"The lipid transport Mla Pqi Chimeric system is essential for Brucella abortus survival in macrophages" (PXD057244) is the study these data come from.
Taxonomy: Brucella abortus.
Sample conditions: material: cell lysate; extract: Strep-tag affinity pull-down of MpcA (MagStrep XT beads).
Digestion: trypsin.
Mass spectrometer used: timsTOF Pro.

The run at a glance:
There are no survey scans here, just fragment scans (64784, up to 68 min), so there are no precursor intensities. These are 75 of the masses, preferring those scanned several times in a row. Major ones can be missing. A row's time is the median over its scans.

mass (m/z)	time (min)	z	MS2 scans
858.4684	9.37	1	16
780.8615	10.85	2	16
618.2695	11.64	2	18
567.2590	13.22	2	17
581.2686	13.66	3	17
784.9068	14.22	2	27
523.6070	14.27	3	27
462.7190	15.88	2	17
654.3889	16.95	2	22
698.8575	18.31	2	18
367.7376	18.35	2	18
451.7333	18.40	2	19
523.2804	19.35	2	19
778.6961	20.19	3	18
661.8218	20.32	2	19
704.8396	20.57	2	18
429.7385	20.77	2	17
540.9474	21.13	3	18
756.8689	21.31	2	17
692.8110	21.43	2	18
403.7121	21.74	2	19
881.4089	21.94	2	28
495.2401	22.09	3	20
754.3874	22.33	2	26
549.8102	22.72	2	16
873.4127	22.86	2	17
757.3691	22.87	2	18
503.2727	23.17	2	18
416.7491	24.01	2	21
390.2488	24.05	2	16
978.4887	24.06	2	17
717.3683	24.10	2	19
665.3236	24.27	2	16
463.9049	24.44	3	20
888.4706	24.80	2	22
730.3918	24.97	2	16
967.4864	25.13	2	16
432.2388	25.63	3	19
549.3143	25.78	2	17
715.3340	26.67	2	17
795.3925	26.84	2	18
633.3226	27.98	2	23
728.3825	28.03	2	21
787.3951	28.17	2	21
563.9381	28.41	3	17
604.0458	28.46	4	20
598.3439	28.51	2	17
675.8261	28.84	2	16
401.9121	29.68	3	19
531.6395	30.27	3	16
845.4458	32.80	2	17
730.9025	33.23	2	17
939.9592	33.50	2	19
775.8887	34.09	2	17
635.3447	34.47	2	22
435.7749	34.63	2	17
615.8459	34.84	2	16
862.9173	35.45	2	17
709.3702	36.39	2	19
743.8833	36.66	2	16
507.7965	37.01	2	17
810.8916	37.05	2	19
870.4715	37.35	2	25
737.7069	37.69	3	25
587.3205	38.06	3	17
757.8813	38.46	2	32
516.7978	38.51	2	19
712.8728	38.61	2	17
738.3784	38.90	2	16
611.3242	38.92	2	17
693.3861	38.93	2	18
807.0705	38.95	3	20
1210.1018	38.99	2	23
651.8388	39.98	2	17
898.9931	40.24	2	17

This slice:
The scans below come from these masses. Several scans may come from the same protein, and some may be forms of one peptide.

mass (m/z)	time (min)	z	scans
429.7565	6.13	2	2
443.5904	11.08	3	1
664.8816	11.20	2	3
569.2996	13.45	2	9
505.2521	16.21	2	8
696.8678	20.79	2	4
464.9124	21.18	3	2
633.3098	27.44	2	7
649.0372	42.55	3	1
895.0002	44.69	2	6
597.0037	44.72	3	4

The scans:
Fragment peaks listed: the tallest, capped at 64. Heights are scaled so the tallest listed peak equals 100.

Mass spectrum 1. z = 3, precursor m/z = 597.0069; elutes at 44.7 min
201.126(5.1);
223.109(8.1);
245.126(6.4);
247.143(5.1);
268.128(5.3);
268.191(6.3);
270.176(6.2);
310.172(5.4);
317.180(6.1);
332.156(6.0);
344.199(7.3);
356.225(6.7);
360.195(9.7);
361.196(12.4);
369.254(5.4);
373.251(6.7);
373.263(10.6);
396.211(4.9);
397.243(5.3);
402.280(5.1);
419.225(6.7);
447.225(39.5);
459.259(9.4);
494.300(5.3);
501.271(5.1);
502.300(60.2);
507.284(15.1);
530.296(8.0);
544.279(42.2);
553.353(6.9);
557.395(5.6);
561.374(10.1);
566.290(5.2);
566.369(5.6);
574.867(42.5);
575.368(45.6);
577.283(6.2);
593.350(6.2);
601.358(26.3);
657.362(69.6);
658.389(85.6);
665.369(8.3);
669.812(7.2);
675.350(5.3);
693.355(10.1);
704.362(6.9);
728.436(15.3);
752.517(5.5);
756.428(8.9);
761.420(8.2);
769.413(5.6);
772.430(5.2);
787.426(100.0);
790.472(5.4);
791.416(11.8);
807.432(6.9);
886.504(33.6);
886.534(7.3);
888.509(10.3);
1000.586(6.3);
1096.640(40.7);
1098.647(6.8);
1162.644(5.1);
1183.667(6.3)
Ions assigned: {"373.25": "y3 +VVR", "502.30": "y4 +E", "601.36": "y5 +V", "658.39": "y6 +G", "787.43": "y7 +E", "886.50": "y8 +V", "1096.64": "y10 +PI", "1183.67": "y11 +S", "247.14": "b2 +VF", "344.20": "b3 +P", "693.36": "b6 +VYS", "356.23": "y3-NH3", "769.41": "y7-H2O", "665.37": "y12-NH3(2+)", "675.35": "b6-H2O", "397.24": "internal SPIV", "447.23": "internal PVYS", "544.28": "internal PVYSP", "657.36": "internal PVYSPI"}
Candidate sequences:
  VFPVYSPIVEGVEVVR	strong
From: Large ribosomal subunit protein bL19 (rplS, Q57AY9)

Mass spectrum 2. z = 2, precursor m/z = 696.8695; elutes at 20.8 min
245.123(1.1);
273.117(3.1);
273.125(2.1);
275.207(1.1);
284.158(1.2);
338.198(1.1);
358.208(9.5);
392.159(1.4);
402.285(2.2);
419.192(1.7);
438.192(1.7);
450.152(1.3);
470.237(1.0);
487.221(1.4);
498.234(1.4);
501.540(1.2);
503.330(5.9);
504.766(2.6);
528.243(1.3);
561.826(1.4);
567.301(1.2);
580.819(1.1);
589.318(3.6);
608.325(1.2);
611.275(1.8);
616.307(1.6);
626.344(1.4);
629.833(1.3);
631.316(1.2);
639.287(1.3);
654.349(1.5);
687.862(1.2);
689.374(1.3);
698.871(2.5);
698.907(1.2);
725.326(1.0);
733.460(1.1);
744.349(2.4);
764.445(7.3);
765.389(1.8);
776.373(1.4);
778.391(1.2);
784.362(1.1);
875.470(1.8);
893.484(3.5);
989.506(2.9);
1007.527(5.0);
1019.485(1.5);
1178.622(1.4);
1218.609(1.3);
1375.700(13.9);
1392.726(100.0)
Ions assigned: {"402.29": "y3 +VRK", "503.33": "y4 +T", "764.45": "y6 +NF", "893.48": "y7 +E", "1007.53": "y8 +N", "589.32": "y10(2+) +GL", "273.12": "b4", "875.47": "y7-H2O", "989.51": "y8-H2O", "611.28": "b7-H2O", "725.33": "b8-H2O", "245.12": "a4", "687.86": "prec-H2O(2+)", "1392.73": "prec"}
Candidate sequences:
  SGAGLNENFTVRK	very strong
From: Large ribosomal subunit protein bL19 (rplS, Q57AY9)

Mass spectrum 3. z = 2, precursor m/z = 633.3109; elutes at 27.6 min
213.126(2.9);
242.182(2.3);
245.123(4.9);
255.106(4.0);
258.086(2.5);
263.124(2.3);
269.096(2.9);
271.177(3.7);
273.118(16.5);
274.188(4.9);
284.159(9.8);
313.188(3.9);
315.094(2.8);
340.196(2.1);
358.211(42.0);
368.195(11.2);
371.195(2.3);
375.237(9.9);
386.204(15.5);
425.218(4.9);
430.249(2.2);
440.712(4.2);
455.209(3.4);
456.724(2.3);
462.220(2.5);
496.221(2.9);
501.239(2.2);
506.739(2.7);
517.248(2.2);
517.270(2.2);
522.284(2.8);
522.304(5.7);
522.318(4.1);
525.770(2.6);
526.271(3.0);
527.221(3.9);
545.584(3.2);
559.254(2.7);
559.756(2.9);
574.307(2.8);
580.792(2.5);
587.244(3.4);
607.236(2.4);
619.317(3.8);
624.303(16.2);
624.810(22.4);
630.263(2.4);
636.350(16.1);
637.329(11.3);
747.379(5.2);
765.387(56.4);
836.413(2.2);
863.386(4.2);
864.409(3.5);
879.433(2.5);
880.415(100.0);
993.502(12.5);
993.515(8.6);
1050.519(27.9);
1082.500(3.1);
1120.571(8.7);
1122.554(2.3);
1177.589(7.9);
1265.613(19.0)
Compared with scan 2, this peptide measures about 127.12 Da lighter. Recurring here: that scan's b4. Shifted by that mass, divided by the ion's charge: that scan's y8 to 880.42 (y7 here), y10(2+) to 525.77 (y9(2+) here).
Ions assigned: {"274.19": "y2 +VR", "375.24": "y3 +T", "522.30": "y4 +F", "636.35": "y5 +N", "765.39": "y6 +E", "880.42": "y7 +N(deam)", "440.71": "y7(2+)", "993.50": "y8 +L", "1050.52": "y9 +G", "525.77": "y9(2+)", "273.12": "b4", "386.20": "b5 +L", "501.24": "b6 +N(deam)", "630.26": "b7 +E", "358.21": "y3-NH3", "619.32": "y5-NH3", "747.38": "y6-H2O", "863.39": "y7-NH3", "517.25": "y9-NH3(2+)", "580.79": "y11-H2O(2+)", "255.11": "b4-H2O", "368.20": "b5-H2O", "245.12": "a4", "624.30": "prec-H2O(2+)", "1265.61": "prec", "526.27": "y9(2+) iso1", "624.81": "prec-H2O(2+) iso1"}
Candidate sequences:
  SGAGLN(deam)ENFTVR	very strong
From: Large ribosomal subunit protein bL19 (rplS, Q57AY9)

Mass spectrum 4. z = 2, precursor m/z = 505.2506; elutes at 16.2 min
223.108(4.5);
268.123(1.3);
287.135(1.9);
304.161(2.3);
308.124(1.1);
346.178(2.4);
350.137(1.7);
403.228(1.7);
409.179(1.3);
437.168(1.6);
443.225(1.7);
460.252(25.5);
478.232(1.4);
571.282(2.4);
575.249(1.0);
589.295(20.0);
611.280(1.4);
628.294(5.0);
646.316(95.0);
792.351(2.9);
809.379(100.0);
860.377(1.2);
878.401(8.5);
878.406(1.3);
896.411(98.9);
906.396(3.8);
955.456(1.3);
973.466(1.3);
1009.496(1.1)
Ions assigned: {"304.16": "y2 +ER", "403.23": "y3 +V", "460.25": "y4 +G", "589.30": "y5 +E", "646.32": "y6 +G", "809.38": "y7 +Y", "896.41": "y8 +S", "287.14": "y2-NH3", "443.23": "y4-NH3", "571.28": "y5-H2O", "792.35": "y7-NH3", "878.40": "y8-H2O", "346.18": "b3-H2O", "1009.50": "prec", "308.12": "internal SYG", "350.14": "internal YGE", "437.17": "internal SYGE"}
Candidate sequences:
  ISYGEGVER	very strong
From: Large ribosomal subunit protein bL19 (rplS, Q57AY9)

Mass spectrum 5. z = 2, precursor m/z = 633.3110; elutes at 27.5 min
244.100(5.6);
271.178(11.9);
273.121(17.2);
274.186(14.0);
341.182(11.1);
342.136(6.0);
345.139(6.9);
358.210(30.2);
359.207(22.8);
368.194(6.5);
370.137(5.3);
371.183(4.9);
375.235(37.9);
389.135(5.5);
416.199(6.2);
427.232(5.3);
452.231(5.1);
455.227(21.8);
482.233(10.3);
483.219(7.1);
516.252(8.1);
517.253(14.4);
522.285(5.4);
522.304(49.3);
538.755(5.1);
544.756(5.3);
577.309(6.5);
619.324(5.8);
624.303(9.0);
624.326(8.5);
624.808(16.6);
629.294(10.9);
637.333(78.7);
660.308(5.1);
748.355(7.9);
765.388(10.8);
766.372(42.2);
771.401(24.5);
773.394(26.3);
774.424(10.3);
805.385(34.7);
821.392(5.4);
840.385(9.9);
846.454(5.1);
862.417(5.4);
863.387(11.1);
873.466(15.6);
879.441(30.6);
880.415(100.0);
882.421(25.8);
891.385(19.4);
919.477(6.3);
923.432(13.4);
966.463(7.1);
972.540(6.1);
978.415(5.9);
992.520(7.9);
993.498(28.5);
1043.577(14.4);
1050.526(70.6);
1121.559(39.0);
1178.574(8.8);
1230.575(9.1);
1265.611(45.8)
The same precursor as scan 3 and at about the same time. A modification may sit on another residue here, which would move the fragments between the two sites. Shared peaks include scan 3's b4, y2, y3, y4, y7, y8 and y9.
Ions assigned: {"274.19": "y2 +VR", "375.24": "y3 +T", "522.30": "y4 +F", "637.33": "y5 +N(deam)", "766.37": "y6 +E", "880.42": "y7 +N", "993.50": "y8 +L", "1050.53": "y9 +G", "1121.56": "y10 +A", "1178.57": "y11 +G", "273.12": "b4", "629.29": "b7 +LNE", "891.39": "b9 +N(deam)F", "358.21": "y3-NH3", "619.32": "y5-H2O", "748.36": "y6-H2O", "862.42": "y7-H2O", "863.39": "y7-NH3", "517.25": "y9-NH3(2+)", "368.19": "b5-H2O", "482.23": "b6-H2O", "483.22": "b6-NH3", "624.30": "prec-H2O(2+)", "1265.61": "prec"}
Candidate sequences:
  SGAGLNEN(deam)FTVR	very strong
From: Large ribosomal subunit protein bL19 (rplS, Q57AY9)

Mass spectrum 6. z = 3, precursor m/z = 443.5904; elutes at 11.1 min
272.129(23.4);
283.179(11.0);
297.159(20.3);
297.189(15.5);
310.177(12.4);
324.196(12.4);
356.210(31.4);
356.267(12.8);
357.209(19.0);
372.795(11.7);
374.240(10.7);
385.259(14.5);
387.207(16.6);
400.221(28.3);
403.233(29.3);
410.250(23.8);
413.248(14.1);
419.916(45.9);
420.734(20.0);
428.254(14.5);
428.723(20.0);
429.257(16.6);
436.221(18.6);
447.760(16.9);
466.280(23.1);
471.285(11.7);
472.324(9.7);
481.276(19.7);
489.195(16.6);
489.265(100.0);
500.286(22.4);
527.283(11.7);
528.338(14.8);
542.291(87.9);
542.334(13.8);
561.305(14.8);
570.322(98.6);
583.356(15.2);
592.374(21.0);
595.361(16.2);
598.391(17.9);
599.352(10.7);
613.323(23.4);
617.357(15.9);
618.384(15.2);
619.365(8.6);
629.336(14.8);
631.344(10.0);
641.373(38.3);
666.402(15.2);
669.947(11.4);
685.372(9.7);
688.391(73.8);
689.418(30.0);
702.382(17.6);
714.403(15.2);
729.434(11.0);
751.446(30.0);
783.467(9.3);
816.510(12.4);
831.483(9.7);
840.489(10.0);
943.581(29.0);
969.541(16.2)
Ions assigned: {"489.27": "y5", "617.36": "y6 +K", "688.39": "y7 +A", "570.32": "b6", "840.49": "b9 +AAK", "400.22": "y4-H2O", "599.35": "y6-H2O", "481.28": "b5-H2O", "447.76": "b10-NH3(2+)", "357.21": "internal DKL"}
Candidate sequences:
  AADKLAAAKAEAAK	strong
From: Large ribosomal subunit protein bL19 (rplS, Q57AY9)

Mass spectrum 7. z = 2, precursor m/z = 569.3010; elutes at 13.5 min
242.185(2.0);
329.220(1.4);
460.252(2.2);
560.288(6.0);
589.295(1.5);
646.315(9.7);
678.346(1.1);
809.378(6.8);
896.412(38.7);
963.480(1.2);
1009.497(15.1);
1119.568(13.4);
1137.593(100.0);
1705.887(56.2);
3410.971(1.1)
Against scan 4, this peptide measures about 128.10 Da heavier. Recurring here: scan 4's y4, y5, y6, y7 and y8.
Ions assigned: {"460.25": "y4", "589.30": "y5 +E", "646.32": "y6 +G", "809.38": "y7 +Y", "896.41": "y8 +S", "1009.50": "y9 +I", "242.19": "b2 +KI", "329.22": "b3 +S", "678.35": "b6 +YGE", "963.48": "b9 +GVE", "1137.59": "prec"}
Candidate sequences:
  KISYGEGVER	very strong
From: Large ribosomal subunit protein bL19 (rplS, Q57AY9)

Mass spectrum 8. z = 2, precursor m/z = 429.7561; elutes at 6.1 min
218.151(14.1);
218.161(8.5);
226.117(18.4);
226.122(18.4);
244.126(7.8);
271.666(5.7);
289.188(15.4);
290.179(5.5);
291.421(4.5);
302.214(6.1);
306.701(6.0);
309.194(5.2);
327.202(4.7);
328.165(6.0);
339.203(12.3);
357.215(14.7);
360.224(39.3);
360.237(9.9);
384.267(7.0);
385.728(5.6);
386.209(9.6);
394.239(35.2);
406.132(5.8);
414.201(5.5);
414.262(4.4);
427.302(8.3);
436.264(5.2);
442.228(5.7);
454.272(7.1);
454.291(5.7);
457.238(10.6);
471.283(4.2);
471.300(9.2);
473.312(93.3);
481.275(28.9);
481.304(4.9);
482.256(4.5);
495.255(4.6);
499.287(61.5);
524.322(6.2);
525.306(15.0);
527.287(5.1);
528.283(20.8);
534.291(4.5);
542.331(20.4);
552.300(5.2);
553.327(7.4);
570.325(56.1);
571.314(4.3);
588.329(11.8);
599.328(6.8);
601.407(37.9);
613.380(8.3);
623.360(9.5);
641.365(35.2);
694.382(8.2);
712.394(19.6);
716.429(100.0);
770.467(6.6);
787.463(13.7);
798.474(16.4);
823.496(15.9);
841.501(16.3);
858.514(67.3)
Ions assigned: {"218.15": "y2 +AK", "289.19": "y3 +A", "360.22": "y4 +A", "473.31": "y5 +L", "601.41": "y6 +K", "716.43": "y7 +D", "787.46": "y8 +A", "394.24": "y8(2+)", "386.21": "b4", "499.29": "b5 +L", "570.33": "b6 +A", "641.37": "b7 +A", "712.39": "b8 +A", "385.73": "y8-NH3(2+)", "481.28": "b5-H2O", "482.26": "b5-NH3", "623.36": "b7-H2O", "694.38": "b8-H2O", "542.33": "a6", "327.20": "internal LAAA", "357.22": "internal DKL"}
Candidate sequences:
  AADKLAAAK	very strong
From: Large ribosomal subunit protein bL19 (rplS, Q57AY9)

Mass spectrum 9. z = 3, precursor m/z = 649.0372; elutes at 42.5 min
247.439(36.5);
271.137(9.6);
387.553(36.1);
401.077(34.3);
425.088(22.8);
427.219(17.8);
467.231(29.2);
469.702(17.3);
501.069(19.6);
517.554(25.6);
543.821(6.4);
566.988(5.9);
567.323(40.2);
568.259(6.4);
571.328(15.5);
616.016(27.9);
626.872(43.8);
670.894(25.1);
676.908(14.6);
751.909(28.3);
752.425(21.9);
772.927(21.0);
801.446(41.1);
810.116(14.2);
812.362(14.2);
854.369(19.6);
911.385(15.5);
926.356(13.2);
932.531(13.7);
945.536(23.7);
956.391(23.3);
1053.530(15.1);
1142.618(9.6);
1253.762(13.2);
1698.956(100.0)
Ions assigned: {"626.87": "y11(2+)", "751.91": "y13(2+) +YS", "801.45": "y14(2+) +V", "1698.96": "y15 +P", "566.99": "y15(3+)", "616.02": "y16(3+) +F"}
Candidate sequences:
  VFPVYSPIVEGVEVVRR	strong
From: Large ribosomal subunit protein bL19 (rplS, Q57AY9)

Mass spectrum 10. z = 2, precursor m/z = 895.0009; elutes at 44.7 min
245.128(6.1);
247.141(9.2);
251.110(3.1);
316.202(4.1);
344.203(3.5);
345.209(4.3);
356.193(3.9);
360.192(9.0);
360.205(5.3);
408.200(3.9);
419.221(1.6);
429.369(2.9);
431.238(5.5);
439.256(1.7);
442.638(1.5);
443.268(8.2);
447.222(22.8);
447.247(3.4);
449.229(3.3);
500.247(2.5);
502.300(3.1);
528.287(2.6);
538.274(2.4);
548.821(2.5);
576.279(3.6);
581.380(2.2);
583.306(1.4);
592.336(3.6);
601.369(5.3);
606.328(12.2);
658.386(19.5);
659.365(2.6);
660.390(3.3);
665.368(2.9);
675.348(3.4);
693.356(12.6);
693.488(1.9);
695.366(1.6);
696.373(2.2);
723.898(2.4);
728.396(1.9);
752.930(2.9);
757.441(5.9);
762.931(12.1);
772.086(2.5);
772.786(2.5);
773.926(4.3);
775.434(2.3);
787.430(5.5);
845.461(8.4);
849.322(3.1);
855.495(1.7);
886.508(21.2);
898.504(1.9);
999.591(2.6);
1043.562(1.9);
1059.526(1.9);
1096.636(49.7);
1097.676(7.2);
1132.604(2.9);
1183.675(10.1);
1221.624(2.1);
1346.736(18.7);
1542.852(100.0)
The same neutral mass as scan 1, in a different charge state and at about the same time. The peaks in common include scan 1's b6, y4, y5, y6, y7, y8, y10 and y11.
Ions assigned: {"502.30": "y4", "601.37": "y5 +V", "658.39": "y6 +G", "787.43": "y7 +E", "886.51": "y8 +V", "999.59": "y9 +I", "1096.64": "y10 +P", "548.82": "y10(2+)", "1183.68": "y11 +S", "592.34": "y11(2+)", "1346.74": "y12 +Y", "1542.85": "y14 +PV", "845.46": "y15(2+) +F", "247.14": "b2 +VF", "344.20": "b3 +P", "443.27": "b4 +V", "606.33": "b5 +Y", "693.36": "b6 +S", "665.37": "y12-NH3(2+)", "762.93": "y14-H2O(2+)", "675.35": "b6-H2O", "316.20": "a3", "245.13": "internal FP", "360.19": "internal PVY", "439.26": "internal PIVE", "447.22": "internal PVYS"}
Candidate sequences:
  VFPVYSPIVEGVEVVR	very strong
From: Large ribosomal subunit protein bL19 (rplS, Q57AY9)

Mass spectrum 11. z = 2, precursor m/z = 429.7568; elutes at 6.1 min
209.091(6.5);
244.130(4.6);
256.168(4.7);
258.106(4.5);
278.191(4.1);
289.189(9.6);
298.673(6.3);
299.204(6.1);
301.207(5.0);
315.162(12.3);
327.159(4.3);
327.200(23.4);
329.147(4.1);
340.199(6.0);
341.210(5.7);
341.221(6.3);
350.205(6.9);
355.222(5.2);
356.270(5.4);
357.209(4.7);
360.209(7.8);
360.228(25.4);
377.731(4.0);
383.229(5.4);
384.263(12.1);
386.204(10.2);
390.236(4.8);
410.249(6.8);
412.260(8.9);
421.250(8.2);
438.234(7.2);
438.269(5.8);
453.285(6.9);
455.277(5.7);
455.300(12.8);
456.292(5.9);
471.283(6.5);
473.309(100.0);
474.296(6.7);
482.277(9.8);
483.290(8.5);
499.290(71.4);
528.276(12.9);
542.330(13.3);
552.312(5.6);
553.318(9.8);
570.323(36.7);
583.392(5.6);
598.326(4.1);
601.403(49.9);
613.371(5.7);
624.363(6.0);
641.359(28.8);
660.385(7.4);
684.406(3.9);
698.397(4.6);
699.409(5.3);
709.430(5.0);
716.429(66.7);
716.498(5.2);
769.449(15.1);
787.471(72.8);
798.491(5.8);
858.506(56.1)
The same precursor as scan 8 and at about the same time. The peaks in common include scan 8's b6, b7, y3, y4, y5, y6, y7 and y8.
Ions assigned: {"289.19": "y3 +AAK", "360.23": "y4 +A", "473.31": "y5 +L", "601.40": "y6 +K", "301.21": "y6(2+)", "716.43": "y7 +D", "787.47": "y8 +A", "258.11": "b3 +AAD", "386.20": "b4 +K", "499.29": "b5 +L", "570.32": "b6 +A", "641.36": "b7 +A", "699.41": "y7-NH3", "350.21": "y7-NH3(2+)", "769.45": "y8-H2O", "552.31": "b6-H2O", "542.33": "a6", "613.37": "a7", "421.25": "prec-NH3(2+)", "858.51": "prec", "244.13": "internal DK", "384.26": "internal KLAA"}
Candidate sequences:
  AADKLAAAK	very strong
From: Large ribosomal subunit protein bL19 (rplS, Q57AY9)

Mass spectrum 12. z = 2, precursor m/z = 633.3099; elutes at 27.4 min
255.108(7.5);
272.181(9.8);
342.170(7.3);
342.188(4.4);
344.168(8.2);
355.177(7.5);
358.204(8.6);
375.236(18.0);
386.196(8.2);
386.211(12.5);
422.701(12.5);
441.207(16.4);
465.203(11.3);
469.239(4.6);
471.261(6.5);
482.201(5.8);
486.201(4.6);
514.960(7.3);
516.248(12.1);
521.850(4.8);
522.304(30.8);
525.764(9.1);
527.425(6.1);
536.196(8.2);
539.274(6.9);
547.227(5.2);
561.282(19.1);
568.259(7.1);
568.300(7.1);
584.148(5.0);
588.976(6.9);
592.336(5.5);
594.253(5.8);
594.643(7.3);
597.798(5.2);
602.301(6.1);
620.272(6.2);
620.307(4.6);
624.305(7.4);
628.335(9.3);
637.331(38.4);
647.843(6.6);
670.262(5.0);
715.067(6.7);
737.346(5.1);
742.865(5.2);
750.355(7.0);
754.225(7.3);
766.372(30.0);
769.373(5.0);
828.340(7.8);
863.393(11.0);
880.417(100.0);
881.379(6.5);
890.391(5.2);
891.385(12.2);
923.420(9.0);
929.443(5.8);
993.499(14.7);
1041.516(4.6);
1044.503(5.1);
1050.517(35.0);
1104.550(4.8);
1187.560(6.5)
Same precursor as scan 3 and at about the same time. A modification may sit on another residue here, which would move the fragments between the two sites. Shared peaks include scan 3's y3, y4, y7, y8, y9 and y9(2+).
Ions assigned: {"375.24": "y3 +TVR", "522.30": "y4 +F", "637.33": "y5 +N(deam)", "766.37": "y6 +E", "880.42": "y7 +N", "993.50": "y8 +L", "1050.52": "y9 +G", "525.76": "y9(2+)", "561.28": "y10(2+) +A", "891.39": "b9", "620.31": "y5-NH3", "863.39": "y7-NH3", "255.11": "b4-H2O", "624.31": "prec-H2O(2+)"}
Candidate sequences:
  SGAGLNEN(deam)FTVR	very strong
From: Large ribosomal subunit protein bL19 (rplS, Q57AY9)

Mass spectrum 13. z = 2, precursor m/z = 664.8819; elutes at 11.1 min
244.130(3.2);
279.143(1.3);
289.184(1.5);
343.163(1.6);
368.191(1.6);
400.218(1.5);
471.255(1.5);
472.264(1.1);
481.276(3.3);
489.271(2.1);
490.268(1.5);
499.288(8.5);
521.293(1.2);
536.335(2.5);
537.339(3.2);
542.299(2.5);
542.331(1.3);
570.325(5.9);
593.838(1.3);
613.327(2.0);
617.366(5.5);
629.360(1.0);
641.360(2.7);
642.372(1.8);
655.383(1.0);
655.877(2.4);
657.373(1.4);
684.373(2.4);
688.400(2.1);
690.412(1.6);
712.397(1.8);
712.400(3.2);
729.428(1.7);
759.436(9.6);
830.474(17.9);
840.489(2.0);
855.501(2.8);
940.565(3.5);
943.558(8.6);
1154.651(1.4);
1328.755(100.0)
The same neutral mass as scan 6, in a different charge state and at about the same time. Recurring here: that scan's b6, b9, y5, y6 and y7.
Ions assigned: {"289.18": "y3 +AAK", "489.27": "y5 +AE", "617.37": "y6 +K", "688.40": "y7 +A", "759.44": "y8 +A", "830.47": "y9 +A", "943.56": "y10 +L", "536.34": "y11(2+) +K", "593.84": "y12(2+) +D", "629.36": "y13(2+) +A", "499.29": "b5", "570.33": "b6 +A", "641.36": "b7 +A", "712.40": "b8 +A", "840.49": "b9 +K", "400.22": "y4-H2O", "471.26": "y5-H2O", "368.19": "b4-H2O", "481.28": "b5-H2O", "542.33": "a6", "655.88": "prec-H2O(2+)", "1328.76": "prec", "343.16": "internal AEAA"}
Candidate sequences:
  AADKLAAAKAEAAK	very strong
From: Large ribosomal subunit protein bL19 (rplS, Q57AY9)

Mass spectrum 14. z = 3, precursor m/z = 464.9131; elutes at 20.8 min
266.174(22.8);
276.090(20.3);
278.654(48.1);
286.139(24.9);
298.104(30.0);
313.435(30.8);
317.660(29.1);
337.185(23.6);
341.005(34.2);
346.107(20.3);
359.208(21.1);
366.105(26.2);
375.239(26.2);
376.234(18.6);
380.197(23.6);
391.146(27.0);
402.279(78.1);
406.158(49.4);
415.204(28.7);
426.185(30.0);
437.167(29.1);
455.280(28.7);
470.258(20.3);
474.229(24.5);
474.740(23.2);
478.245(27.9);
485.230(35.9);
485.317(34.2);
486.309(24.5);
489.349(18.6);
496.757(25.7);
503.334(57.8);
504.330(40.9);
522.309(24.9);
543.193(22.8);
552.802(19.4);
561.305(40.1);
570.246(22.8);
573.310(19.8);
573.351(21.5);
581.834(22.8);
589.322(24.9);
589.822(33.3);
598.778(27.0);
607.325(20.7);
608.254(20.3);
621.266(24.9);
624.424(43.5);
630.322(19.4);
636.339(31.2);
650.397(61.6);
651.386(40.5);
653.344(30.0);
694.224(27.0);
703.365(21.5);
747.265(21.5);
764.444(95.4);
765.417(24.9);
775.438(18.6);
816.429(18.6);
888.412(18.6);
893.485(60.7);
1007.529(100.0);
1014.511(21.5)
Same neutral mass as scan 2, at another charge and at about the same time. Shared peaks include that scan's y3, y4, y6, y7, y8 and y10(2+).
Ions assigned: {"402.28": "y3 +VRK", "503.33": "y4 +T", "650.40": "y5 +F", "764.44": "y6 +N", "893.49": "y7 +E", "1007.53": "y8 +N", "589.32": "y10(2+) +GL", "653.34": "y12(2+) +GA", "485.32": "y4-H2O", "486.31": "y4-NH3", "589.82": "y10(2+) iso1"}
Candidate sequences:
  SGAGLNENFTVRK	very strong
From: Large ribosomal subunit protein bL19 (rplS, Q57AY9)

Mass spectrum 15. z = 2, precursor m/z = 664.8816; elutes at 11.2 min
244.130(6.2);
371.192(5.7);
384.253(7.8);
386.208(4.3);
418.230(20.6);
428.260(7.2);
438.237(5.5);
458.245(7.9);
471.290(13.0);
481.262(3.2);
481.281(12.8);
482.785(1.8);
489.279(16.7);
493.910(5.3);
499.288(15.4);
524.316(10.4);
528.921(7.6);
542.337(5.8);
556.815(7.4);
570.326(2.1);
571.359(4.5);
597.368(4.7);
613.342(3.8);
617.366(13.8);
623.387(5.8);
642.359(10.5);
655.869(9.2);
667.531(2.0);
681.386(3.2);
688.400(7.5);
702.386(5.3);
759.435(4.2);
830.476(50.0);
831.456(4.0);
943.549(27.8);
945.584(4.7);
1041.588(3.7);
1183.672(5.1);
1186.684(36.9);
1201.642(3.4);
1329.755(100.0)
Same precursor as scan 13 and at about the same time. Shared peaks include that scan's b5, b6, y6, y7, y8, y9 and y10.
Ions assigned: {"418.23": "y4", "617.37": "y6 +KA", "688.40": "y7 +A", "759.44": "y8 +A", "830.48": "y9 +A", "943.55": "y10 +L", "1186.68": "y12 +DK", "386.21": "b4", "499.29": "b5 +L", "570.33": "b6 +A", "481.28": "b5-H2O", "471.29": "a5", "655.87": "prec-H2O(2+)", "244.13": "internal DK"}
Candidate sequences:
  AADKLAAAKAEAAK	very strong
From: Large ribosomal subunit protein bL19 (rplS, Q57AY9)

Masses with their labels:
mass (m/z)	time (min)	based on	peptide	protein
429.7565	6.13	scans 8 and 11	AADKLAAAK	rplS
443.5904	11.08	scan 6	AADKLAAAKAEAAK	rplS
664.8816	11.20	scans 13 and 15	AADKLAAAKAEAAK	rplS
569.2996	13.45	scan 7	KISYGEGVER	rplS
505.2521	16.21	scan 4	ISYGEGVER	rplS
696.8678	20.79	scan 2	SGAGLNENFTVRK	rplS
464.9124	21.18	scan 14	SGAGLNENFTVRK	rplS
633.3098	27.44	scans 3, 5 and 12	SGAGLN(deam)ENFTVR	rplS
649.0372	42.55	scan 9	VFPVYSPIVEGVEVVRR	rplS
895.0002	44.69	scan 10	VFPVYSPIVEGVEVVR	rplS
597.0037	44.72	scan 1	VFPVYSPIVEGVEVVR	rplS

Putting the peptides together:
- Scans 1, 2, 3, 4, 5, 6, 7, 8, 9, 10, 11, 12, 13, 14 and 15: 8 peptides of Large ribosomal subunit protein bL19 (rplS, Q57AY9). These scans cover residues 56-94 and 128-141 of its 145 residues.